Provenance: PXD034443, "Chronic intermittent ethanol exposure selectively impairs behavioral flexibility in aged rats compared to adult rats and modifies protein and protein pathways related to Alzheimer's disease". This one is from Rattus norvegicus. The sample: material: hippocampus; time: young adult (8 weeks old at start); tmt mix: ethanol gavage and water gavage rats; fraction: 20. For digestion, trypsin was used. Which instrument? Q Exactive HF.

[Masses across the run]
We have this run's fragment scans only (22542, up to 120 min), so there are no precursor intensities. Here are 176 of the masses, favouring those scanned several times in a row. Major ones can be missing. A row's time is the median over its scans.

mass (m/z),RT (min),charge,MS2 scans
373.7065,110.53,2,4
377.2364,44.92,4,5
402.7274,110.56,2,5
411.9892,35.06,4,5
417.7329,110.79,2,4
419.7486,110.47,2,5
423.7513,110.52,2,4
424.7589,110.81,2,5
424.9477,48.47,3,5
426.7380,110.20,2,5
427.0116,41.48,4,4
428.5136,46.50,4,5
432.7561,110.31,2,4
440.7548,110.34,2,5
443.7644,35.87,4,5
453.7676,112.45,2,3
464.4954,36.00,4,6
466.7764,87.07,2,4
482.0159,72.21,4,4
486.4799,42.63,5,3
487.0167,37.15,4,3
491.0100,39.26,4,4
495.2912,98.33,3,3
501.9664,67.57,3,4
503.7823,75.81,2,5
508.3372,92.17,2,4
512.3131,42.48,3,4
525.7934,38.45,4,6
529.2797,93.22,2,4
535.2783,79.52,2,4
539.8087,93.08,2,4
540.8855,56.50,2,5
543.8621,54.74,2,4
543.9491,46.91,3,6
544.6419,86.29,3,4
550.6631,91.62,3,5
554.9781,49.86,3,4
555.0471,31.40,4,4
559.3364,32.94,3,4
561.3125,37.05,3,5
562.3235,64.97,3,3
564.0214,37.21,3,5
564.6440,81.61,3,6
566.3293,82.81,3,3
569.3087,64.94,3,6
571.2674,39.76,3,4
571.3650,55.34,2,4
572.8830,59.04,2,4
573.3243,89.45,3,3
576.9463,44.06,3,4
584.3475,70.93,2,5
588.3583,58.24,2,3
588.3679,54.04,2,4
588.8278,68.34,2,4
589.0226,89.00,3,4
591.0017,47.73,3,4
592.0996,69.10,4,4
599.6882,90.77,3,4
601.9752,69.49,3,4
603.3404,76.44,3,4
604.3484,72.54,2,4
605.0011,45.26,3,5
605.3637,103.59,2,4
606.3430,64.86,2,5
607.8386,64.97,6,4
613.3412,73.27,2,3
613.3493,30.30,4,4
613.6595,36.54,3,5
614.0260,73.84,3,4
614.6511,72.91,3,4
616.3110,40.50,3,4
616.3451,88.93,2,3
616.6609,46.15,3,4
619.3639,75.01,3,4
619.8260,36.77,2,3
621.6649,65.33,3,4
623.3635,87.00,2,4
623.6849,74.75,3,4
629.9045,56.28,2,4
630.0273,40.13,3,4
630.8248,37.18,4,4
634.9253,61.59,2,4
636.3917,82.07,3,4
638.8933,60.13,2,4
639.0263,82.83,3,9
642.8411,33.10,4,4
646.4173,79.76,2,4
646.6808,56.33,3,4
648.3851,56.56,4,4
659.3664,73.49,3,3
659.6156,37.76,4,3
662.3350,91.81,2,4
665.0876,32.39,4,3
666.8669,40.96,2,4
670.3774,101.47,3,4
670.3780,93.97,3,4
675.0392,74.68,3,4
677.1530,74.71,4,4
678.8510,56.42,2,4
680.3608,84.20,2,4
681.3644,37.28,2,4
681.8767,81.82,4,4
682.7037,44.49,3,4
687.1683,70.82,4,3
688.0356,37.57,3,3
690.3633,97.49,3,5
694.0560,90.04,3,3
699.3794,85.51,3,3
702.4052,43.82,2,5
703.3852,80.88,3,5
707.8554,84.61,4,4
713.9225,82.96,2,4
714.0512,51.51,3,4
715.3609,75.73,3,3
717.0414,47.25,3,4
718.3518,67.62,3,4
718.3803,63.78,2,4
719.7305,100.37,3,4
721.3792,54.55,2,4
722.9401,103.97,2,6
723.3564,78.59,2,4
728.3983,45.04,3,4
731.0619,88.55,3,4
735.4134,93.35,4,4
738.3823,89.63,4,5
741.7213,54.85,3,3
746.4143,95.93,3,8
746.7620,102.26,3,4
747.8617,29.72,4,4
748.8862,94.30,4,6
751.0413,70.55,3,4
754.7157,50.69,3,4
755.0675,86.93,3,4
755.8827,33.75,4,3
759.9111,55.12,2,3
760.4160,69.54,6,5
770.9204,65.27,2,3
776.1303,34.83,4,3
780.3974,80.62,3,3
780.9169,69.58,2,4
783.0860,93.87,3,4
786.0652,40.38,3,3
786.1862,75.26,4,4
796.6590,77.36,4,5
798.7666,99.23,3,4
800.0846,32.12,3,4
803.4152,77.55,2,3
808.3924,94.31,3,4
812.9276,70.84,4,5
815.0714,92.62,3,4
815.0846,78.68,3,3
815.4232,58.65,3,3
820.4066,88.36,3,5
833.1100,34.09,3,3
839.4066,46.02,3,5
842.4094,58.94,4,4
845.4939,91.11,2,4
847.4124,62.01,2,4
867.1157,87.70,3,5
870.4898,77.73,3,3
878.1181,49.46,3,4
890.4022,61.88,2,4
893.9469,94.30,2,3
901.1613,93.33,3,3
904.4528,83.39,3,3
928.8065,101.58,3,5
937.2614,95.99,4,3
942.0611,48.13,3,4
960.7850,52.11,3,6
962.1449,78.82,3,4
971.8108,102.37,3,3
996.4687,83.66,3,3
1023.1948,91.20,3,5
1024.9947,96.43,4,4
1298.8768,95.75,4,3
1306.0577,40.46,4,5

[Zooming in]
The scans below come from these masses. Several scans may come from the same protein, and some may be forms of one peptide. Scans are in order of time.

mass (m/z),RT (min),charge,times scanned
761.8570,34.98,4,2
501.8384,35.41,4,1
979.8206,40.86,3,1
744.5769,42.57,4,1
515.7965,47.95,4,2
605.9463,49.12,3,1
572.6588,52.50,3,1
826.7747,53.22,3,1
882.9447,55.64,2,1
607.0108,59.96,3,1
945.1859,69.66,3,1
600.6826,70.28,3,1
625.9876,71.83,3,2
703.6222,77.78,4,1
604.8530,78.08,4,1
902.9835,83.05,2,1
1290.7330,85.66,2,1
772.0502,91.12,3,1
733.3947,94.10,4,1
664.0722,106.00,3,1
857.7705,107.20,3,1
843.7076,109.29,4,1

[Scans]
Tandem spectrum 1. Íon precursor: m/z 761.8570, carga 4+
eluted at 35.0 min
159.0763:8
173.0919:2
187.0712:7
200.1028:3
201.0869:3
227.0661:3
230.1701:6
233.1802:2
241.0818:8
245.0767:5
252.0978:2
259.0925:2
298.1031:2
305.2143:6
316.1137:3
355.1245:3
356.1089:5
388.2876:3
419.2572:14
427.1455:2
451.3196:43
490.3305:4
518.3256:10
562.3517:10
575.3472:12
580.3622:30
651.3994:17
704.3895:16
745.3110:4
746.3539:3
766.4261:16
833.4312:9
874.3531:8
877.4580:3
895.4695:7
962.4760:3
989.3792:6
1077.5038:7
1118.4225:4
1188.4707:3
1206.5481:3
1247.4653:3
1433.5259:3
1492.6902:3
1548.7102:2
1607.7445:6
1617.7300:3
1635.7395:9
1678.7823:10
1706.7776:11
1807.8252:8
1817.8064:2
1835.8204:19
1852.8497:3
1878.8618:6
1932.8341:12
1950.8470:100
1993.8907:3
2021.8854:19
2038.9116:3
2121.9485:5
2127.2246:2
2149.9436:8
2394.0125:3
Proposed sequence: (tmtpro)-NVGEEEDEERGSAEDAQEDAEK(tmtpro) - almost certain, 99%
Source protein: C-type lectin domain containing 16A (Clec16a, A0A8I5ZW56)
Annotated peaks: {"159.0763": "SA internal", "173.0919": "AE-CO internal", "187.0712": "GE internal", "200.1028": "AQ internal", "201.0869": "AE internal", "227.0661": "ED-H2O internal", "241.0818": "EE-H2O internal", "245.0767": "ED internal", "259.0925": "EE internal", "298.1031": "GEE-H2O internal", "305.2143": "cleaved tag", "316.1137": "GEE internal", "419.2572": "b_1+", "451.3196": "y_1+", "490.3305": "a_2+", "518.3256": "b_2+", "562.3517": "y_2-H2O+", "575.3472": "b_3+", "580.3622": "y_2+", "651.3994": "y_3+", "704.3895": "b_4+", "746.3539": "b_10++", "766.4261": "y_4+", "833.4312": "b_5+", "877.4580": "y_5-H2O+", "895.4695": "y_5+", "962.4760": "b_6+", "1077.5038": "b_7+", "1206.5481": "b_8+", "1548.7102": "b_11+", "1607.7445": "a_12+", "1617.7300": "b_12-H2O+", "1635.7395": "b_12+", "1678.7823": "a_13+", "1706.7776": "b_13+", "1807.8252": "a_14+", "1817.8064": "b_14-H2O+", "1835.8204": "b_14+", "1932.8341": "b_15-H2O+", "1950.8470": "b_15+", "1993.8907": "a_16+", "2021.8854": "b_16+", "2121.9485": "a_17+", "2149.9436": "b_17+", "2394.0125": "b_19+"}

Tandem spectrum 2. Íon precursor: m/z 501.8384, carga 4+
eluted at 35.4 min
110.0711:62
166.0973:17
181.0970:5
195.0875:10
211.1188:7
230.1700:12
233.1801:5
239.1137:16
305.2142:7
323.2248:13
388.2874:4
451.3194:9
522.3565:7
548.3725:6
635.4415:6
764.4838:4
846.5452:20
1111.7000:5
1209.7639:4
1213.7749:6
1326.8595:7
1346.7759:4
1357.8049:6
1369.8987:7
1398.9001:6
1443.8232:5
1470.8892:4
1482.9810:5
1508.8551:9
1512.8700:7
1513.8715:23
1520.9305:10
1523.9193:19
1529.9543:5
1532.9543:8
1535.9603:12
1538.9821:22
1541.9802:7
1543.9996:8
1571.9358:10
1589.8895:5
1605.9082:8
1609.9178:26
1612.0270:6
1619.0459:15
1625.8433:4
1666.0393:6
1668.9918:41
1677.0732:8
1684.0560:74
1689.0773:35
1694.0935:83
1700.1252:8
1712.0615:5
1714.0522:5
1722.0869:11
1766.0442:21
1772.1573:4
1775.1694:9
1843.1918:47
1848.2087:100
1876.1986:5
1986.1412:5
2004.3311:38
Proposed sequence: (tmtpro)-K(tmtpro)EAK(tmtpro)LAK(tmtpro) - about even, 45% or something unlisted - about even, 55%
Source protein: Calsequestrin-2 (Casq2, P51868), if the peptide is right
Annotated peaks: {"305.2142": "cleaved tag", "451.3194": "y_1+", "522.3565": "y_2+", "635.4415": "y_3+", "1369.8987": "b_4+", "1482.9810": "b_5+", "2004.3311": "precursor+"}

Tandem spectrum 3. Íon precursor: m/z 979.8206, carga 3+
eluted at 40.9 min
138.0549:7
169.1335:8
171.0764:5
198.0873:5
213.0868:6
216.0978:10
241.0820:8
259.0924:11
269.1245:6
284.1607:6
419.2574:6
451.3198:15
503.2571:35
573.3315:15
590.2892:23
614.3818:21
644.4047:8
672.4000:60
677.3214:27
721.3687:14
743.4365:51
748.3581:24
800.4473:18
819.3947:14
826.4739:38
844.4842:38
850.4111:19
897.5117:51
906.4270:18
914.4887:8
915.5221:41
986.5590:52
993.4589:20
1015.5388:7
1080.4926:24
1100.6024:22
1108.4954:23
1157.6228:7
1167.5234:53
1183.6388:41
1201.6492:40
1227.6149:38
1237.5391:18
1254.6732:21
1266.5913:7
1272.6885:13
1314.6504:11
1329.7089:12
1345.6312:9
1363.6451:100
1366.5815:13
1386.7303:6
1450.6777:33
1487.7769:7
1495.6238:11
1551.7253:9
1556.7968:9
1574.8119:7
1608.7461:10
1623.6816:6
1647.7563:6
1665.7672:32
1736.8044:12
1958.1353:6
Proposed sequence: (tmtpro)-GGPGVATAANTAGGTSPVSSSSAASSPSSGR - almost certain, 99%
Source protein: Klf16 protein (Klf16, A0A9K3Y7C3)
Annotated peaks: {"198.0873": "NT-H2O internal", "216.0978": "NT internal", "284.1607": "SPV internal", "419.2574": "b_2+", "503.2571": "y_5+", "573.3315": "b_4+", "590.2892": "y_6+", "644.4047": "a_5+", "672.4000": "b_5+", "677.3214": "y_7+", "743.4365": "b_6+", "748.3581": "y_8+", "819.3947": "y_9+", "826.4739": "b_7-H2O+", "844.4842": "b_7+", "897.5117": "b_8-H2O+", "906.4270": "y_10+", "915.5221": "b_8+", "986.5590": "b_9+", "993.4589": "y_11+", "1080.4926": "y_12+", "1100.6024": "b_10+", "1167.5234": "y_13+", "1183.6388": "b_11-H2O+", "1201.6492": "b_11+", "1254.6732": "b_12-H2O+", "1266.5913": "y_14+", "1272.6885": "b_12+", "1329.7089": "b_13+", "1345.6312": "y_15-H2O+", "1363.6451": "y_15+", "1386.7303": "b_14+", "1450.6777": "y_16+", "1487.7769": "b_15+", "1551.7253": "y_17+", "1556.7968": "b_16-H2O+", "1574.8119": "b_16+", "1608.7461": "y_18+", "1647.7563": "y_19-H2O+", "1665.7672": "y_19+", "1736.8044": "y_20+"}
Likely co-fragmented peptide: (tmtpro)-TEGEEEEEEEQSPDTNGEYK(tmtpro) (3+), giving y_1+ 451.3198, y_2+ 614.3818, b_4+ 721.3687, y_4+ 800.4473, b_5+ 850.4111, y_5+ 914.4887, y_6+ 1015.5388, b_7+ 1108.4954, y_8+ 1227.6149, b_8+ 1237.5391, y_9+ 1314.6504, b_9+ 1366.5815, b_10+ 1495.6238, b_11+ 1623.6816

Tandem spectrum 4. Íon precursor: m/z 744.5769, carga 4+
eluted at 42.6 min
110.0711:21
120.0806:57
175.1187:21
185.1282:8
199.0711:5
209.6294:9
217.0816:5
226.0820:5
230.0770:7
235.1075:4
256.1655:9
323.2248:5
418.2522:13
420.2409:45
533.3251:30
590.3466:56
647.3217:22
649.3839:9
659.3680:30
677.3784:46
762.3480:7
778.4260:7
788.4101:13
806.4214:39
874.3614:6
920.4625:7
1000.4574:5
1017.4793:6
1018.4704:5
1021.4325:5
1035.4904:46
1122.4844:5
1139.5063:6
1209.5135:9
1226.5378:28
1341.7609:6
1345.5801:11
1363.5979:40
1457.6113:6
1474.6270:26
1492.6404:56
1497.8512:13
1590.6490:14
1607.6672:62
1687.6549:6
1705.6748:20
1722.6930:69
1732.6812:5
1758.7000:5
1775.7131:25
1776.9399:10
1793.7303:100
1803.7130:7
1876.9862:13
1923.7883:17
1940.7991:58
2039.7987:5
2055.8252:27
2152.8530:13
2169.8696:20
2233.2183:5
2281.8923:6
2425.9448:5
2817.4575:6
Proposed sequence: (tmtpro)-DIGSENDFADDEHSTFEDNDSRR - almost certain, 99%
Source protein: Sodium channel protein type 2 subunit alpha (Scn2a, P04775)
Annotated peaks: {"110.0711": "H immonium", "120.0806": "F immonium", "175.1187": "y_1+", "199.0711": "SE-H2O internal", "209.6294": "y_3++", "217.0816": "SE internal", "230.0770": "ND internal", "418.2522": "y_3+", "420.2409": "b_1+", "533.3251": "b_2+", "590.3466": "b_3+", "647.3217": "y_5+", "649.3839": "a_4+", "659.3680": "b_4-H2O+", "677.3784": "b_4+", "762.3480": "y_6+", "778.4260": "a_5+", "788.4101": "b_5-H2O+", "806.4214": "b_5+", "874.3614": "y_7-NH3+", "920.4625": "b_6+", "1017.4793": "b_7-H2O+", "1018.4704": "b_7-NH3+", "1021.4325": "y_8-NH3+", "1035.4904": "b_7+", "1122.4844": "y_9-NH3+", "1139.5063": "y_9+", "1209.5135": "y_10-NH3+", "1226.5378": "y_10+", "1345.5801": "y_11-H2O+", "1363.5979": "y_11+", "1474.6270": "y_12-H2O+", "1492.6404": "y_12+", "1590.6490": "y_13-NH3+", "1607.6672": "y_13+", "1705.6748": "y_14-NH3+", "1722.6930": "y_14+", "1775.7131": "y_15-H2O+", "1793.7303": "y_15+", "1923.7883": "y_16-NH3+", "1940.7991": "y_16+", "2055.8252": "y_17+", "2152.8530": "y_18-NH3+", "2169.8696": "y_18+", "2281.8923": "y_19-NH3+"}

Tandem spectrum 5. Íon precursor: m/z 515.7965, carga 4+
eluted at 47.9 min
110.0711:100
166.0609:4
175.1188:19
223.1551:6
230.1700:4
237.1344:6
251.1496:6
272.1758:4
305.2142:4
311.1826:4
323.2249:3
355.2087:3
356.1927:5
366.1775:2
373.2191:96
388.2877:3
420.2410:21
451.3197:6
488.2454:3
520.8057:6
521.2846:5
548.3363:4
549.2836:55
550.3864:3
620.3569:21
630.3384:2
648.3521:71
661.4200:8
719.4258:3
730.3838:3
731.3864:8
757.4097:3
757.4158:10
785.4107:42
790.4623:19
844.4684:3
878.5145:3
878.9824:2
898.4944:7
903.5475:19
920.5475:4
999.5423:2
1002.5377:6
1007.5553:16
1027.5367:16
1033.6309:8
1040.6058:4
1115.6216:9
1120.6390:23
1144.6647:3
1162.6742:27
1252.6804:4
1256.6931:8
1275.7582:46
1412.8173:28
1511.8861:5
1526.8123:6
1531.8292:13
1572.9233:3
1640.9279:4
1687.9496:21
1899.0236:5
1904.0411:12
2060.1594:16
Proposed sequence: not identified

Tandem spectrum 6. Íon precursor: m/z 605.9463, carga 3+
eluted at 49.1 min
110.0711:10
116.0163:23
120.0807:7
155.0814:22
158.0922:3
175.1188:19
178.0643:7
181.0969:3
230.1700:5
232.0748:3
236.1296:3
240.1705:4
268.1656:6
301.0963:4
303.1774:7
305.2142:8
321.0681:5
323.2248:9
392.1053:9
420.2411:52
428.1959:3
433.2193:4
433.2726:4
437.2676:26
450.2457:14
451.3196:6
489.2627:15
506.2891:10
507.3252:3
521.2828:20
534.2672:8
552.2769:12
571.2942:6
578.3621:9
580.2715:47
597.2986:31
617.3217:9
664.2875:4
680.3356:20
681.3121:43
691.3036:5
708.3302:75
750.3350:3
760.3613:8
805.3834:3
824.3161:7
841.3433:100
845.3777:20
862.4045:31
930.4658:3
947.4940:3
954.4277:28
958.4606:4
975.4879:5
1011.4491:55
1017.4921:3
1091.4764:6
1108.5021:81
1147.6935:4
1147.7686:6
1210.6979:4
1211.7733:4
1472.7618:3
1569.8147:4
Proposed sequence: (tmtpro)-DC(cam)QPGLC(cam)C(cam)AFQR - almost certain, 99%
Source protein: Dickkopf WNT signaling pathway inhibitor 3 (Dkk3, A0ABK0L6Y5)
Annotated peaks: {"120.0807": "F immonium", "155.0814": "PG internal", "158.0922": "y_1-NH3+", "175.1188": "y_1+", "232.0748": "C(cam)A internal", "268.1656": "PGL internal", "303.1774": "y_2+", "305.2142": "cleaved tag", "321.0681": "C(cam)C(cam) internal", "392.1053": "C(cam)C(cam)A internal", "420.2411": "b_1+", "428.1959": "PGLC(cam) internal", "433.2193": "y_3-NH3+", "450.2457": "y_3+", "521.2828": "y_4+", "552.2769": "a_2+", "580.2715": "b_2+", "664.2875": "y_5-NH3+", "680.3356": "a_3+", "681.3121": "y_5+", "691.3036": "b_3-NH3+", "708.3302": "b_3+", "805.3834": "b_4+", "824.3161": "y_6-NH3+", "841.3433": "y_6+", "845.3777": "b_5-NH3+", "862.4045": "b_5+", "947.4940": "a_6+", "954.4277": "y_7+", "958.4606": "b_6-NH3+", "975.4879": "b_6+", "1011.4491": "y_8+", "1091.4764": "y_9-NH3+", "1108.5021": "y_9+"}

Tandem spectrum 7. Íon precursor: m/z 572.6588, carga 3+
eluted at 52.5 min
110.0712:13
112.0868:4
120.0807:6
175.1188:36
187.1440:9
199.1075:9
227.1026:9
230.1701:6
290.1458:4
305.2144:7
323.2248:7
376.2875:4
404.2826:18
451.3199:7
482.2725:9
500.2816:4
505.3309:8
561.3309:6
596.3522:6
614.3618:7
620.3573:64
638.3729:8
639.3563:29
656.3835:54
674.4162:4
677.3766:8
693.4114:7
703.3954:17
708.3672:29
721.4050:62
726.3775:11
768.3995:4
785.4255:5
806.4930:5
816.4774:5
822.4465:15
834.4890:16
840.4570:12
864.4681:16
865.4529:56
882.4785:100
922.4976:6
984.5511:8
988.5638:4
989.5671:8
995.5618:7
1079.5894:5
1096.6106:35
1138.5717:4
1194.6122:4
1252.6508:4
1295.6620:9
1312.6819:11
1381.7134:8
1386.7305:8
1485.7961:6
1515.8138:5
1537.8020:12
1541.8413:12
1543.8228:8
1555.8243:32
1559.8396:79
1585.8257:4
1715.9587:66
Proposed sequence: (tmtpro)-VTDTIPEPLRDR - almost certain, 99%
Source protein: Lon protease homolog, mitochondrial (Lonp1, Q924S5)
Annotated peaks: {"112.0868": "R-NH3 immonium", "175.1188": "y_1+", "199.1075": "PE-CO internal", "227.1026": "PE internal", "290.1458": "y_2+", "305.2144": "cleaved tag", "376.2875": "a_1+", "404.2826": "b_1+", "482.2725": "PLRD internal", "505.3309": "b_2+", "620.3573": "b_3+", "638.3729": "y_5-H2O+", "639.3563": "y_5-NH3+", "656.3835": "y_5+", "693.4114": "a_4+", "703.3954": "b_4-H2O+", "708.3672": "PEPLRD internal", "721.4050": "b_4+", "768.3995": "y_6-NH3+", "785.4255": "y_6+", "806.4930": "a_5+", "816.4774": "b_5-H2O+", "834.4890": "b_5+", "864.4681": "y_7-H2O+", "865.4529": "y_7-NH3+", "882.4785": "y_7+", "995.5618": "y_8+", "1079.5894": "y_9-NH3+", "1096.6106": "y_9+", "1194.6122": "y_10-NH3+", "1295.6620": "y_11-NH3+", "1312.6819": "y_11+", "1541.8413": "b_11+", "1715.9587": "precursor+"}

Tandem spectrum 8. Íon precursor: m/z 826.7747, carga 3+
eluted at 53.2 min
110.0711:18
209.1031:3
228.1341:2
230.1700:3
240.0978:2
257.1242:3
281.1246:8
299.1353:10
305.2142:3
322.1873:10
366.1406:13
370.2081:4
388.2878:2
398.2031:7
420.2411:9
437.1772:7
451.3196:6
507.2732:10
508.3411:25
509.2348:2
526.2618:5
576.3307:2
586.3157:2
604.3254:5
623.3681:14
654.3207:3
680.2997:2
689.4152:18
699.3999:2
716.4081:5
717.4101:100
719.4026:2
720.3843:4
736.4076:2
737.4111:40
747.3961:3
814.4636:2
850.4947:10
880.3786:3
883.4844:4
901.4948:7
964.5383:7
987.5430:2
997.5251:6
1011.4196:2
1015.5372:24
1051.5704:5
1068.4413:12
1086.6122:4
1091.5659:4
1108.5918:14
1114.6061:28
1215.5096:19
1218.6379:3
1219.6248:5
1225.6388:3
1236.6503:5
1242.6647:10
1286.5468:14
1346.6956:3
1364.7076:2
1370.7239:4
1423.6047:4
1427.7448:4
Proposed sequence: (tmtpro)-DSPLPSNVQQGSNINDGK(tmtpro) - almost certain, 99%
Source protein: TBC1 domain family member 8B (Tbc1d8b, A0A0G2K9M5)
Annotated peaks: {"228.1341": "VQ internal", "257.1242": "QQ internal", "281.1246": "PSN-H2O internal", "299.1353": "PSN internal", "305.2142": "cleaved tag", "398.2031": "PSNV internal", "420.2411": "b_1+", "451.3196": "y_1+", "507.2732": "b_2+", "508.3411": "y_2+", "526.2618": "PSNVQ internal", "576.3307": "a_3+", "586.3157": "b_3-H2O+", "604.3254": "b_3+", "623.3681": "y_3+", "654.3207": "PSNVQQ internal", "689.4152": "a_4+", "699.3999": "b_4-H2O+", "717.4101": "b_4+", "719.4026": "y_4-H2O+", "720.3843": "y_4-NH3+", "737.4111": "y_4+", "814.4636": "b_5+", "850.4947": "y_5+", "883.4844": "b_6-H2O+", "901.4948": "b_6+", "964.5383": "y_6+", "987.5430": "a_7+", "997.5251": "b_7-H2O+", "1015.5372": "b_7+", "1051.5704": "y_7+", "1086.6122": "a_8+", "1091.5659": "y_8-NH3+", "1108.5918": "y_8+", "1114.6061": "b_8+", "1218.6379": "y_9-H2O+", "1219.6248": "y_9-NH3+", "1225.6388": "b_9-NH3+", "1236.6503": "y_9+", "1242.6647": "b_9+", "1346.6956": "y_10-H2O+", "1364.7076": "y_10+", "1370.7239": "b_10+", "1427.7448": "b_11+"}

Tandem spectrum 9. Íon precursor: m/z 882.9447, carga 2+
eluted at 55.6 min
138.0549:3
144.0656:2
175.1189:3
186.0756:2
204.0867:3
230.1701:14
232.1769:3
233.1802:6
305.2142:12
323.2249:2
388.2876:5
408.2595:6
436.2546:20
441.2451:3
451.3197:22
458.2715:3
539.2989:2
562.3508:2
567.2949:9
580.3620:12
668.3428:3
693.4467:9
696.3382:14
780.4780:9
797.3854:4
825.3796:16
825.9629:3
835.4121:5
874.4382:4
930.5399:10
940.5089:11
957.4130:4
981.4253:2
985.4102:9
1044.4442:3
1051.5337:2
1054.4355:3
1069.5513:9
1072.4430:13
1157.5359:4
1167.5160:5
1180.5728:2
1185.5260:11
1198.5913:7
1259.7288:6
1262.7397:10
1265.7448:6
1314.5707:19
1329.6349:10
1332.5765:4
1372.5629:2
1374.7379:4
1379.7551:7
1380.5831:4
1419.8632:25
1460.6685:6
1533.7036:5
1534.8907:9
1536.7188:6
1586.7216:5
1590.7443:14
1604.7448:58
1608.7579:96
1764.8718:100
Proposed sequence: (tmtpro)-MMEEC(cam)SLEK(tmtpro) - almost certain, 99%
Source protein: Voltage-dependent R-type calcium channel subunit alpha-1E (Cacna1e, Q07652)
Annotated peaks: {"305.2142": "cleaved tag", "408.2595": "a_1+", "436.2546": "b_1+", "451.3197": "y_1+", "539.2989": "a_2+", "562.3508": "y_2-H2O+", "567.2949": "b_2+", "580.3620": "y_2+", "668.3428": "a_3+", "693.4467": "y_3+", "696.3382": "b_3+", "780.4780": "y_4+", "797.3854": "a_4+", "825.3796": "b_4+", "874.4382": "precursor-NH3++", "940.5089": "y_5+", "957.4130": "a_5+", "985.4102": "b_5+", "1044.4442": "a_6+", "1051.5337": "y_6-H2O+", "1054.4355": "b_6-H2O+", "1069.5513": "y_6+", "1072.4430": "b_6+", "1157.5359": "a_7+", "1167.5160": "b_7-H2O+", "1180.5728": "y_7-H2O+", "1185.5260": "b_7+", "1198.5913": "y_7+", "1314.5707": "b_8+", "1329.6349": "y_8+", "1764.8718": "precursor+"}

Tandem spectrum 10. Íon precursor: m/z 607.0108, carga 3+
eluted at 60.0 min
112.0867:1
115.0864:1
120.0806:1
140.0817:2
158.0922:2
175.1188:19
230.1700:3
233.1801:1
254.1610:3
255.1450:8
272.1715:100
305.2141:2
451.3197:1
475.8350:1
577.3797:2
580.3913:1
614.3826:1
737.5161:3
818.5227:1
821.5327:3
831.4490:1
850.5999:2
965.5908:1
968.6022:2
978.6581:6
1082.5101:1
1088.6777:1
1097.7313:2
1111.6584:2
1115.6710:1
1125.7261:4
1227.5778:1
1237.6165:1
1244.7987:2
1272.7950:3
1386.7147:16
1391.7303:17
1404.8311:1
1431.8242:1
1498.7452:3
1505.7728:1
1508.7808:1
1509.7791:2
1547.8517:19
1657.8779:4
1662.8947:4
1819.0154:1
Proposed sequence: (tmtpro)-K(tmtpro)LQFFC(cam)DPR - almost certain, 99%
Source protein: Acylglycerol kinase, mitochondrial (Agk, D3Z9L0)
Annotated peaks: {"112.0867": "R-NH3 immonium", "120.0806": "F immonium", "158.0922": "y_1-NH3+", "175.1188": "y_1+", "254.1610": "y_2-H2O+", "255.1450": "y_2-NH3+", "272.1715": "y_2+", "305.2141": "cleaved tag", "737.5161": "b_1+", "850.5999": "b_2+", "978.6581": "b_3+", "1082.5101": "y_8+", "1097.7313": "a_4+", "1125.7261": "b_4+", "1244.7987": "a_5+", "1272.7950": "b_5+", "1547.8517": "b_7+", "1819.0154": "precursor+"}

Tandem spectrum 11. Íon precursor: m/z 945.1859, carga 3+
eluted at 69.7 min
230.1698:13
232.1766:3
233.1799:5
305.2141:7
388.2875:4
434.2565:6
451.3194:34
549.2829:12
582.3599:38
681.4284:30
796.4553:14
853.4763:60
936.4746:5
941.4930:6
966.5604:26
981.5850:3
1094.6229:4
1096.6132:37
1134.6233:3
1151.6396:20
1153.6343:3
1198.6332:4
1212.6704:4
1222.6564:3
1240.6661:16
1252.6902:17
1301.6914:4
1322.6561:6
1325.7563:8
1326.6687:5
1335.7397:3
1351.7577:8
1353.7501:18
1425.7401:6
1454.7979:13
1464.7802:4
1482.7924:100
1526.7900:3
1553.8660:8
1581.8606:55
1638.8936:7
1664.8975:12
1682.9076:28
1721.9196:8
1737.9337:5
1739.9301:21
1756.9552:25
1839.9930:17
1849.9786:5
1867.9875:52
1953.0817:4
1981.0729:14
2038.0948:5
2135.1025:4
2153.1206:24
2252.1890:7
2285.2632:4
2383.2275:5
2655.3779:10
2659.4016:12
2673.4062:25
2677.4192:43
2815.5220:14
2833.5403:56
Proposed sequence: (tmtpro)-EDK(tmtpro)DGSLEVTGQLGDVMK(tmtpro) - almost certain, 99%
Source protein: Lon protease homolog, mitochondrial (Lonp1, Q924S5)
Annotated peaks: {"305.2141": "cleaved tag", "434.2565": "b_1+", "451.3194": "y_1+", "549.2829": "b_2+", "582.3599": "y_2+", "681.4284": "y_3+", "796.4553": "y_4+", "853.4763": "y_5+", "966.5604": "y_6+", "981.5850": "b_3+", "1094.6229": "y_7+", "1096.6132": "b_4+", "1134.6233": "y_8-NH3+", "1151.6396": "y_8+", "1153.6343": "b_5+", "1212.6704": "a_6+", "1222.6564": "b_6-H2O+", "1240.6661": "b_6+", "1252.6902": "y_9+", "1325.7563": "a_7+", "1335.7397": "b_7-H2O+", "1351.7577": "y_10+", "1353.7501": "b_7+", "1454.7979": "a_8+", "1464.7802": "b_8-H2O+", "1482.7924": "b_8+", "1553.8660": "a_9+", "1581.8606": "b_9+", "1664.8975": "b_10-H2O+", "1682.9076": "b_10+", "1721.9196": "b_11-H2O+", "1737.9337": "y_14+", "1739.9301": "b_11+", "1839.9930": "a_12+", "1849.9786": "b_12-H2O+", "1867.9875": "b_12+", "1953.0817": "a_13+", "1981.0729": "b_13+", "2038.0948": "b_14+", "2135.1025": "b_15-H2O+", "2153.1206": "b_15+", "2252.1890": "b_16+", "2285.2632": "y_16+", "2383.2275": "b_17+", "2833.5403": "precursor+"}

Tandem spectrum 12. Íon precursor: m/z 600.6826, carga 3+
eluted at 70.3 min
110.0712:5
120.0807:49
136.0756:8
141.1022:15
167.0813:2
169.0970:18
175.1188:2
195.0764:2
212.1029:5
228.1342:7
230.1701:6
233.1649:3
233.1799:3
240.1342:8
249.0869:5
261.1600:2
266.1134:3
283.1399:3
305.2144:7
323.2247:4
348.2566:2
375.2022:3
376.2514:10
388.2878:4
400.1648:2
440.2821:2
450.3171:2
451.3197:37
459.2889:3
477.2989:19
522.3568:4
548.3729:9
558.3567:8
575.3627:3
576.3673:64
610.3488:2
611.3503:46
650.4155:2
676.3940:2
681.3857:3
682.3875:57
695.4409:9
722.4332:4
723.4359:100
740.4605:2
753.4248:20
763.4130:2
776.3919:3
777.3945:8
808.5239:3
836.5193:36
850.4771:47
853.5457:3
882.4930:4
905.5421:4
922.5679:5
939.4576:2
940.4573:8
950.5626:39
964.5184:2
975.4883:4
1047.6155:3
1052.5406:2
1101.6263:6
Proposed sequence: (tmtpro)-ATVFLNPAAC(cam)K(tmtpro) - almost certain, 99%
Source protein: Acylglycerol kinase, mitochondrial (Agk, D3Z9L0)
Annotated peaks: {"120.0807": "F immonium", "141.1022": "PA-CO internal", "169.0970": "PA internal", "212.1029": "NP internal", "228.1342": "LN internal", "233.1649": "FL-CO internal", "240.1342": "PAA internal", "261.1600": "FL internal", "283.1399": "NPA internal", "305.2144": "cleaved tag", "348.2566": "a_1+", "375.2022": "FLN internal", "376.2514": "b_1+", "400.1648": "PAAC(cam) internal", "451.3197": "y_1+", "459.2889": "b_2-H2O+", "477.2989": "b_2+", "548.3729": "a_3+", "558.3567": "b_3-H2O+", "576.3673": "b_3+", "611.3503": "y_2+", "682.3875": "y_3+", "695.4409": "a_4+", "723.4359": "b_4+", "753.4248": "y_4+", "808.5239": "a_5+", "836.5193": "b_5+", "850.4771": "y_5+", "922.5679": "a_6+", "950.5626": "b_6+", "964.5184": "y_6+", "1047.6155": "b_7+", "1101.6263": "b_8-NH3+"}

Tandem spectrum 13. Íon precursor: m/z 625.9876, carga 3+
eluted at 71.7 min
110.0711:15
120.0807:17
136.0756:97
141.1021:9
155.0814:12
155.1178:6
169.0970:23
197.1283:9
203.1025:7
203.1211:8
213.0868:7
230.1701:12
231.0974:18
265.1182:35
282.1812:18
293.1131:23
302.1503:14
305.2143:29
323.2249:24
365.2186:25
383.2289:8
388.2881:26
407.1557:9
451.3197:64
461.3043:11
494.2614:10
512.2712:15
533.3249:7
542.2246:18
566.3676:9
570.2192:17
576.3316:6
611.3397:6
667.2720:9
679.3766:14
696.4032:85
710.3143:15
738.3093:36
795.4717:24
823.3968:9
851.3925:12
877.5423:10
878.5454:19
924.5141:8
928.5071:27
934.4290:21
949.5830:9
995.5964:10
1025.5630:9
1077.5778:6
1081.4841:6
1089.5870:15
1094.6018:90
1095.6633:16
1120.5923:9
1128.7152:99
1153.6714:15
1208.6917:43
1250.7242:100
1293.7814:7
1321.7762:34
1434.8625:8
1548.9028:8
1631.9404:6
Proposed sequence: YEGGYPALTEVMNK(tmtpro) - almost certain, 99%
Source protein: Glioblastoma amplified sequence (Nipsnap2, Q5RK08)
Annotated peaks: {"136.0756": "Y immonium", "265.1182": "a_2+", "282.1812": "PAL internal", "293.1131": "b_2+", "305.2143": "cleaved tag", "383.2289": "PALT internal", "407.1557": "b_4+", "451.3197": "y_1+", "512.2712": "PALTE internal", "542.2246": "a_5+", "570.2192": "b_5+", "611.3397": "PALTEV internal", "667.2720": "b_6+", "679.3766": "y_3-NH3+", "696.4032": "y_3+", "710.3143": "a_7+", "738.3093": "b_7+", "795.4717": "y_4+", "823.3968": "a_8+", "851.3925": "b_8+", "924.5141": "y_5+", "934.4290": "b_9-H2O+", "1025.5630": "y_6+", "1081.4841": "b_10+"}

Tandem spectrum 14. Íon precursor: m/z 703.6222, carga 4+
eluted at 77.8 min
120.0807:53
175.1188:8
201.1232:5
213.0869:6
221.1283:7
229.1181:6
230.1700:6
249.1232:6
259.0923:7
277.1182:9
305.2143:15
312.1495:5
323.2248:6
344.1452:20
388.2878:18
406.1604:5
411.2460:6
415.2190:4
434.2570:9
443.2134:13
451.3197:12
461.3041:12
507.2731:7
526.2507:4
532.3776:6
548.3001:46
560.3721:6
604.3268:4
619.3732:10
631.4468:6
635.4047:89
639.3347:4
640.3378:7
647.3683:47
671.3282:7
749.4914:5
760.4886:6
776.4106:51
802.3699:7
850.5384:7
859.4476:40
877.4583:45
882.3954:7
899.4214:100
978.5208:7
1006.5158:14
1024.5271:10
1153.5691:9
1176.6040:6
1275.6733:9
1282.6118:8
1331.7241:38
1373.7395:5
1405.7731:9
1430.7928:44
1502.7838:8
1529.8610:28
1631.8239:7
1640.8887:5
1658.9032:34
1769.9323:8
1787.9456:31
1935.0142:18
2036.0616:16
Proposed sequence: (tmtpro)-ENVETFEEVVK(tmtpro)PMMEHVR - almost certain, 99%
Source protein: Hamartin (Tsc1, Q9Z136)
Annotated peaks: {"120.0807": "F immonium", "175.1188": "y_1+", "201.1232": "VE-CO internal", "221.1283": "TF-CO internal", "229.1181": "VE internal", "249.1232": "TF internal", "259.0923": "EE internal", "277.1182": "FE internal", "305.2143": "cleaved tag", "406.1604": "FEE internal", "411.2460": "y_3+", "434.2570": "b_1+", "532.3776": "VK(tmtpro) internal", "548.3001": "b_2+", "619.3732": "a_3+", "631.4468": "VVK(tmtpro) internal", "647.3683": "b_3+", "671.3282": "y_5+", "760.4886": "EVVK(tmtpro) internal", "776.4106": "b_4+", "802.3699": "y_6+", "859.4476": "b_5-H2O+", "877.4583": "b_5+", "882.3954": "y_7-NH3+", "899.4214": "y_7+", "1006.5158": "b_6-H2O+", "1024.5271": "b_6+", "1153.5691": "b_7+", "1282.6118": "b_8+", "1331.7241": "y_8+", "1430.7928": "y_9+", "1529.8610": "y_10+", "1640.8887": "y_11-H2O+", "1658.9032": "y_11+", "1769.9323": "y_12-H2O+", "1787.9456": "y_12+", "1935.0142": "y_13+", "2036.0616": "y_14+"}

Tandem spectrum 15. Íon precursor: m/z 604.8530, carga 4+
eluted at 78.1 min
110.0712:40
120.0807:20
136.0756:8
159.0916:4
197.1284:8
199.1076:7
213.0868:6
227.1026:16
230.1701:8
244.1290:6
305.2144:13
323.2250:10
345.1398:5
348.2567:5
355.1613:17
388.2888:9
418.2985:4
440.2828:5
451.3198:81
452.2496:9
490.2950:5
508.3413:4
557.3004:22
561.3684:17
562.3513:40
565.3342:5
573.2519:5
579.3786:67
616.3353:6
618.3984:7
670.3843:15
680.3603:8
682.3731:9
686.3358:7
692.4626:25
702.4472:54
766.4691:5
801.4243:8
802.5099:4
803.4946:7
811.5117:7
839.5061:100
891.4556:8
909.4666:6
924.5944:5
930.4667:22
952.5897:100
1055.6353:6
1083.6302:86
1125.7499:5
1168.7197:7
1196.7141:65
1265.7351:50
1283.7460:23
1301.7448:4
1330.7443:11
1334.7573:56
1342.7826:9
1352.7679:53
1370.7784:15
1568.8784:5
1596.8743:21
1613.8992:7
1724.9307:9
Proposed sequence: (tmtpro)-ANIVHLMLSSPEQIQK(tmtpro) - almost certain, 99%
Source protein: Exportin-2 (Cse1l, D3ZPR0)
Annotated peaks: {"110.0712": "H immonium", "199.1076": "PE-CO internal", "227.1026": "PE internal", "305.2144": "cleaved tag", "348.2567": "a_1+", "355.1613": "PEQ internal", "451.3198": "y_1+", "490.2950": "b_2+", "561.3684": "y_2-H2O+", "562.3513": "y_2-NH3+", "579.3786": "y_2+", "692.4626": "y_3+", "702.4472": "b_4+", "802.5099": "y_4-H2O+", "803.4946": "y_4-NH3+", "811.5117": "a_5+", "839.5061": "b_5+", "924.5944": "a_6+", "952.5897": "b_6+", "1055.6353": "a_7+", "1083.6302": "b_7+", "1168.7197": "a_8+", "1196.7141": "b_8+", "1265.7351": "b_9-H2O+", "1283.7460": "b_9+", "1342.7826": "a_10+", "1352.7679": "b_10-H2O+", "1370.7784": "b_10+", "1568.8784": "a_12+", "1596.8743": "b_12+", "1724.9307": "b_13+"}

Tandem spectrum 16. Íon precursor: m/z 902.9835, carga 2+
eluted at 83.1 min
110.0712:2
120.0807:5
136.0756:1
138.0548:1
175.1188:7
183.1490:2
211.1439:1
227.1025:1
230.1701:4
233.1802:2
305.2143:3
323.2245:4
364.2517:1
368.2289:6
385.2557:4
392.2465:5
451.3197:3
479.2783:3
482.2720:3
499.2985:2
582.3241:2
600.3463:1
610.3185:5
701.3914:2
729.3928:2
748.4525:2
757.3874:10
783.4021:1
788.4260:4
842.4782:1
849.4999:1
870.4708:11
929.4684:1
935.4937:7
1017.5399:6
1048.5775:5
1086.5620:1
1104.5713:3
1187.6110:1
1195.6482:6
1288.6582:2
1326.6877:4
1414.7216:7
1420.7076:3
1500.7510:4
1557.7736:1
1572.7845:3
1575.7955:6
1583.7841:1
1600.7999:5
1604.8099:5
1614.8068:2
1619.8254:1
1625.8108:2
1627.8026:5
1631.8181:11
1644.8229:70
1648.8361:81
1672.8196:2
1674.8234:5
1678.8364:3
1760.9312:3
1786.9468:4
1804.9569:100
Proposed sequence: (tmtpro)-SSMFIFSTTNPIR - almost certain, 99%
Source protein: Voltage-dependent R-type calcium channel subunit alpha-1E (Cacna1e, Q07652)
Annotated peaks: {"120.0807": "F immonium", "175.1188": "y_1+", "305.2143": "cleaved tag", "364.2517": "a_1+", "368.2289": "y_3-NH3+", "385.2557": "y_3+", "392.2465": "b_1+", "479.2783": "b_2+", "482.2720": "y_4-NH3+", "499.2985": "y_4+", "582.3241": "a_3+", "600.3463": "y_5+", "610.3185": "b_3+", "701.3914": "y_6+", "729.3928": "a_4+", "757.3874": "b_4+", "788.4260": "y_7+", "842.4782": "a_5+", "870.4708": "b_5+", "935.4937": "y_8+", "1017.5399": "b_6+", "1048.5775": "y_9+", "1086.5620": "b_7-H2O+", "1104.5713": "b_7+", "1187.6110": "b_8-H2O+", "1195.6482": "y_10+", "1288.6582": "b_9-H2O+", "1326.6877": "y_11+", "1420.7076": "b_10+", "1804.9569": "precursor+"}

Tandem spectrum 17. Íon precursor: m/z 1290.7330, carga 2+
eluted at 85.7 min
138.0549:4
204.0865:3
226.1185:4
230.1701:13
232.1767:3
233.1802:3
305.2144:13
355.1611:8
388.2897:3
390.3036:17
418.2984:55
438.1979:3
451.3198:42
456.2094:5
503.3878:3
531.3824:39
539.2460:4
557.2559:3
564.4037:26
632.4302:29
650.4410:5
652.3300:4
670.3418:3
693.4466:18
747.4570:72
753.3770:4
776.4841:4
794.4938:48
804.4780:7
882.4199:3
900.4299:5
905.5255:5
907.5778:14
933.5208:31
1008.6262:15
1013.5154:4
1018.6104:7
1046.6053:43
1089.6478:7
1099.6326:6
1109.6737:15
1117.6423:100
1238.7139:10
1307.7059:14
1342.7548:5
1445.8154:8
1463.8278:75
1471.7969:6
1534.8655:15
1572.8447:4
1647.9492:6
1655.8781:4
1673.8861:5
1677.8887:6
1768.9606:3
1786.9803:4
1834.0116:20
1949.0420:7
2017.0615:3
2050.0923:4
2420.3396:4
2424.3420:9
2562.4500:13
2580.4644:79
Proposed sequence: (tmtpro)-IITN(deam)GELAPQETTITEIK(tmtpro) - almost certain, 99%
Source protein: Adenylate kinase 5 (Ak5, A0A8I6GL77)
Annotated peaks: {"226.1185": "PQ internal", "305.2144": "cleaved tag", "355.1611": "PQE internal", "390.3036": "a_1+", "418.2984": "b_1+", "451.3198": "y_1+", "456.2094": "PQET internal", "503.3878": "a_2+", "531.3824": "b_2+", "557.2559": "PQETT internal", "564.4037": "y_2+", "632.4302": "b_3+", "670.3418": "PQETTI internal", "693.4466": "y_3+", "747.4570": "b_4+", "776.4841": "y_4-H2O+", "794.4938": "y_4+", "804.4780": "b_5+", "905.5255": "a_6+", "907.5778": "y_5+", "933.5208": "b_6+", "1008.6262": "y_6+", "1018.6104": "a_7+", "1046.6053": "b_7+", "1089.6478": "a_8+", "1099.6326": "b_8-H2O+", "1109.6737": "y_7+", "1117.6423": "b_8+", "1238.7139": "y_8+", "1342.7548": "b_10+", "1445.8154": "y_10-H2O+", "1463.8278": "y_10+", "1471.7969": "b_11+", "1534.8655": "y_11+", "1572.8447": "b_12+", "1647.9492": "y_12+", "1655.8781": "b_13-H2O+", "1673.8861": "b_13+", "1768.9606": "b_14-H2O+", "1786.9803": "b_14+", "1834.0116": "y_14+", "1949.0420": "y_15+", "2017.0615": "b_16+", "2050.0923": "y_16+", "2580.4644": "precursor+"}

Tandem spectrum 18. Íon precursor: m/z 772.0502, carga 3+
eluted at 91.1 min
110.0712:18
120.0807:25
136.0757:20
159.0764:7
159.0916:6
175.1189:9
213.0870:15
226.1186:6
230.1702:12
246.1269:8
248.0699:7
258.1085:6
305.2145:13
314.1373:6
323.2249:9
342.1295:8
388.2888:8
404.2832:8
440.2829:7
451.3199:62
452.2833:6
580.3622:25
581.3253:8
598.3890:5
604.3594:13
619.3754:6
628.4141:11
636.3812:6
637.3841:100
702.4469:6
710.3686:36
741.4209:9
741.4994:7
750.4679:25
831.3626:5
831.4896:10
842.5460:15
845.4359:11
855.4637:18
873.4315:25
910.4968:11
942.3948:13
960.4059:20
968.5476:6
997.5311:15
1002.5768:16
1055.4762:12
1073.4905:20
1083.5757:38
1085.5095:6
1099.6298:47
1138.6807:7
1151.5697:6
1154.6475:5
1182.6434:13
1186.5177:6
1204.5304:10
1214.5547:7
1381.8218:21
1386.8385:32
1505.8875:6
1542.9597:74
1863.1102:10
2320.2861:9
Proposed sequence: SATGEAWQEIMLSC(cam)LGEK(tmtpro) - almost certain, 99%
Source protein: Voltage-dependent R-type calcium channel subunit alpha-1E (Cacna1e, Q07652)
Annotated peaks: {"159.0764": "b_2+", "159.0916": "W immonium", "258.1085": "GEA internal", "305.2145": "cleaved tag", "451.3199": "y_1+", "580.3622": "y_2+", "619.3754": "y_3-H2O+", "637.3841": "y_3+", "750.4679": "y_4+", "831.3626": "b_8+", "910.4968": "y_5+", "942.3948": "b_9-H2O+", "960.4059": "b_9+", "997.5311": "y_6+", "1055.4762": "b_10-H2O+", "1073.4905": "b_10+", "1186.5177": "b_11-H2O+", "1204.5304": "b_11+"}

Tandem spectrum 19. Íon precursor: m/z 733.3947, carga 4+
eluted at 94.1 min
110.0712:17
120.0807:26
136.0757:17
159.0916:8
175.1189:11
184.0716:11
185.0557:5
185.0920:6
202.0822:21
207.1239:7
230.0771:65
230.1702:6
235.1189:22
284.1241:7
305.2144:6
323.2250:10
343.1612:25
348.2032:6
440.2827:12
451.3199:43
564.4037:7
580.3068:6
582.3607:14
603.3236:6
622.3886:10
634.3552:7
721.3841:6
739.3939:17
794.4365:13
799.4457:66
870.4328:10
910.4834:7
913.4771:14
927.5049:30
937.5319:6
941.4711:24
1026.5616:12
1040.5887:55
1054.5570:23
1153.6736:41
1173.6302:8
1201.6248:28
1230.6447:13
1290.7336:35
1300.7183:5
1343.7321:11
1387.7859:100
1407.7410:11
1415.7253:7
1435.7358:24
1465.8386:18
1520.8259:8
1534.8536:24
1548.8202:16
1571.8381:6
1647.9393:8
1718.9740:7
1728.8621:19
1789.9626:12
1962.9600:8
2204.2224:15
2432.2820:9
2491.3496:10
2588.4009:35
Proposed sequence: (tmtpro)-NDIPSSYMALFPHLLQPVLWER - almost certain, 99%
Source protein: Exportin-2 (Cse1l, D3ZPR0)
Annotated peaks: {"110.0712": "H immonium", "120.0807": "F immonium", "136.0757": "Y immonium", "159.0916": "W immonium", "175.1189": "y_1+", "305.2144": "cleaved tag", "348.2032": "PHL internal", "603.3236": "y_4+", "799.4457": "y_6+", "910.4834": "y_7-NH3+", "927.5049": "y_7+", "1040.5887": "y_8+", "1153.6736": "y_9+", "1290.7336": "y_10+", "1387.7859": "y_11+", "1534.8536": "y_12+", "1647.9393": "y_13+", "1718.9740": "y_14+"}

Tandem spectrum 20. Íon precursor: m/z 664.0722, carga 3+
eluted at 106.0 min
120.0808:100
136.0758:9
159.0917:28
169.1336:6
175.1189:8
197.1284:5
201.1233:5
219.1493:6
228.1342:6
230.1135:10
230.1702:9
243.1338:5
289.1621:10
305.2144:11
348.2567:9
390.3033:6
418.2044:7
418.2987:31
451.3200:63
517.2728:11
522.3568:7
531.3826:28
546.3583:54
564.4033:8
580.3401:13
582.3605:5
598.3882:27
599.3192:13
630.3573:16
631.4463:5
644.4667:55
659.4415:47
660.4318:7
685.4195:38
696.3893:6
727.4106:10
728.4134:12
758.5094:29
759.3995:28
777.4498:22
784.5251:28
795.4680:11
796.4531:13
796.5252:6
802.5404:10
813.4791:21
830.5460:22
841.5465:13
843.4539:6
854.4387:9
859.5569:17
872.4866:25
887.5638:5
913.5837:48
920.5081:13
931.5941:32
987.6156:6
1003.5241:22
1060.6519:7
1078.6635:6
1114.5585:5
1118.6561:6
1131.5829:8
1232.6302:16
Proposed sequence: (tmtpro)-ILLWTFVQSFK(tmtpro) - almost certain, 99%
Source protein: Voltage-dependent R-type calcium channel subunit alpha-1E (Cacna1e, Q07652) (or a close relative)
Annotated peaks: {"120.0808": "F immonium", "159.0917": "W immonium", "228.1342": "VQ internal", "305.2144": "cleaved tag", "390.3033": "a_1+", "418.2987": "b_1+", "451.3200": "y_1+", "531.3826": "b_2+", "598.3882": "y_2+", "644.4667": "b_3+", "685.4195": "y_3+", "795.4680": "y_4-H2O+", "796.4531": "y_4-NH3+", "813.4791": "y_4+", "830.5460": "b_4+", "913.5837": "b_5-H2O+", "931.5941": "b_5+", "1060.6519": "b_6-H2O+", "1078.6635": "b_6+"}

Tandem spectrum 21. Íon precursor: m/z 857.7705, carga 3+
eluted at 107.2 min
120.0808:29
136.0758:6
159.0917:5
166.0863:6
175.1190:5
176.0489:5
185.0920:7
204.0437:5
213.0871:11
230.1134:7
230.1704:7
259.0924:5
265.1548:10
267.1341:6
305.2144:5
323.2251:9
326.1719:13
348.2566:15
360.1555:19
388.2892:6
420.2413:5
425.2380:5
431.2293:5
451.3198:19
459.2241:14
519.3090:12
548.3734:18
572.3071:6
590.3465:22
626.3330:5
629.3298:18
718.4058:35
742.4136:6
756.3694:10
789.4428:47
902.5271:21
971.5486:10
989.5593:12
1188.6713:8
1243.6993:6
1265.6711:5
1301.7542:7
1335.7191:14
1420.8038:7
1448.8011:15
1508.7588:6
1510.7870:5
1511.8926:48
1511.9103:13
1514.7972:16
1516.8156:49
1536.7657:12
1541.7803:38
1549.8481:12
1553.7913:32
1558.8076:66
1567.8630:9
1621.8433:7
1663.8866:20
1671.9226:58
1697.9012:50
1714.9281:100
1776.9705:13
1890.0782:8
Proposed sequence: (tmtpro)-DVAQALSFEDQIC(cam)TPDLVVF - almost certain, 99%
Source protein: Adenylate kinase 5 (Ak5, A0A8I6GL77)
Annotated peaks: {"120.0808": "F immonium", "166.0863": "y_1+", "265.1548": "y_2+", "305.2144": "cleaved tag", "326.1719": "PDL internal", "420.2413": "b_1+", "425.2380": "PDLV internal", "519.3090": "b_2+", "590.3465": "b_3+", "718.4058": "b_4+", "789.4428": "b_5+", "902.5271": "b_6+", "971.5486": "b_7-H2O+", "989.5593": "b_7+", "1265.6711": "b_9+", "1508.7588": "b_11+", "1621.8433": "b_12+"}

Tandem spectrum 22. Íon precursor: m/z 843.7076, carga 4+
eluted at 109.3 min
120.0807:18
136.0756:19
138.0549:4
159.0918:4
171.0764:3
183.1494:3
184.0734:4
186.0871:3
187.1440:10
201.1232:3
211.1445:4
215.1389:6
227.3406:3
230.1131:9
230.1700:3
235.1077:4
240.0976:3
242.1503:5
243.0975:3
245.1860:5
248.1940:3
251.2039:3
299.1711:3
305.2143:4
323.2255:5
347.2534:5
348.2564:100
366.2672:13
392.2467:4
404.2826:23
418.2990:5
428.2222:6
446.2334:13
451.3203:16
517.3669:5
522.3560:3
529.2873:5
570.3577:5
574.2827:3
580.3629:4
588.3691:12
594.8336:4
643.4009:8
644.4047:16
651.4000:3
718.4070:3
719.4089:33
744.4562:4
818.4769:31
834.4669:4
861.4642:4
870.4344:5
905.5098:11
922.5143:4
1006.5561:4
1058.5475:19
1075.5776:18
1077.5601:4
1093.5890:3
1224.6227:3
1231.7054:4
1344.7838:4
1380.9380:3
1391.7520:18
Proposed sequence: (tmtpro)-VPSMVSTSLNAEALQYLQGYLQAASVTLL - highly likely, 90%
Source protein: Exportin-2 (Cse1l, D3ZPR0)
Annotated peaks: {"136.0756": "Y immonium", "230.1131": "AAS internal", "245.1860": "y_2+", "299.1711": "LNA internal", "305.2143": "cleaved tag", "404.2826": "b_1+", "570.3577": "b_3-H2O+", "588.3691": "b_3+", "719.4089": "b_4+", "818.4769": "b_5+", "905.5098": "b_6+", "1006.5561": "b_7+", "1075.5776": "b_8-H2O+", "1093.5890": "b_8+", "1391.7520": "b_11+"}

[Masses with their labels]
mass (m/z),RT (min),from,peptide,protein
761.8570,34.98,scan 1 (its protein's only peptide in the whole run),(tmtpro)-NVGEEEDEERGSAEDAQEDAEK(tmtpro),Clec16a (rests on one peptide)
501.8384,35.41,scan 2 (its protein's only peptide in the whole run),(tmtpro)-K(tmtpro)EAK(tmtpro)LAK(tmtpro) (only a guess),"Casq2, if the peptide is right (rests on one peptide)"
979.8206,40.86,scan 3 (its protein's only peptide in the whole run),(tmtpro)-GGPGVATAANTAGGTSPVSSSSAASSPSSGR,Klf16 (rests on one peptide)
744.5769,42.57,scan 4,(tmtpro)-DIGSENDFADDEHSTFEDNDSRR,Scn2a
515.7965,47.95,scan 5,not assigned,-
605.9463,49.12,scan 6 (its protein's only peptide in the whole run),(tmtpro)-DC(cam)QPGLC(cam)C(cam)AFQR,Dkk3 (rests on one peptide)
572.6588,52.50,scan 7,(tmtpro)-VTDTIPEPLRDR,Lonp1
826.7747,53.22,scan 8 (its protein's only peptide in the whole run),(tmtpro)-DSPLPSNVQQGSNINDGK(tmtpro),Tbc1d8b (rests on one peptide)
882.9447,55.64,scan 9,(tmtpro)-MMEEC(cam)SLEK(tmtpro),Cacna1e
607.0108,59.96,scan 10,(tmtpro)-K(tmtpro)LQFFC(cam)DPR,Agk
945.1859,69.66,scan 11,(tmtpro)-EDK(tmtpro)DGSLEVTGQLGDVMK(tmtpro),Lonp1
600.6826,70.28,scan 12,(tmtpro)-ATVFLNPAAC(cam)K(tmtpro),Agk
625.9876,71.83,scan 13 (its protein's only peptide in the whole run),YEGGYPALTEVMNK(tmtpro),Nipsnap2 (rests on one peptide)
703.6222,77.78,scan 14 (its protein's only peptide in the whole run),(tmtpro)-ENVETFEEVVK(tmtpro)PMMEHVR,Tsc1 (rests on one peptide)
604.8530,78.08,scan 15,(tmtpro)-ANIVHLMLSSPEQIQK(tmtpro),Cse1l
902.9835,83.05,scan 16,(tmtpro)-SSMFIFSTTNPIR,Cacna1e
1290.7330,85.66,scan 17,(tmtpro)-IITN(deam)GELAPQETTITEIK(tmtpro),Ak5
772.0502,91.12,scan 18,SATGEAWQEIMLSC(cam)LGEK(tmtpro),Cacna1e
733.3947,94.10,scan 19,(tmtpro)-NDIPSSYMALFPHLLQPVLWER,Cse1l
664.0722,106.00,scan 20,(tmtpro)-ILLWTFVQSFK(tmtpro),Cacna1e (or a close relative)
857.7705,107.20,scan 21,(tmtpro)-DVAQALSFEDQIC(cam)TPDLVVF,Ak5
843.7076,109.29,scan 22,(tmtpro)-VPSMVSTSLNAEALQYLQGYLQAASVTLL,Cse1l

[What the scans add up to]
- Scans 7 and 11: 2 peptides of Lon protease homolog, mitochondrial (Lonp1, Q924S5). These scans cover residues 631-642 and 784-801 of its 950 residues.
- Scans 9, 16, 18 and 20: 4 peptides of Voltage-dependent R-type calcium channel subunit alpha-1E (Cacna1e, Q07652). These scans cover residues 1083-1095, 1385-1393, 1547-1557 and 1611-1628 of its 2222 residues. 1 of the peptides could also come from a close relative.
- Scans 10 and 12: 2 peptides of Acylglycerol kinase, mitochondrial (Agk, D3Z9L0). These scans cover residues 132-142 and 471-479 of its 490 residues.
- Scans 15, 19 and 22: 3 peptides of Exportin-2 (Cse1l, D3ZPR0). These scans cover residues 94-109, 676-697 and 943-971 of its 971 residues.
- Scans 17 and 21: 2 peptides of Adenylate kinase 5 (Ak5, A0A8I6GL77). These scans cover residues 242-259 and 279-298 of its 618 residues.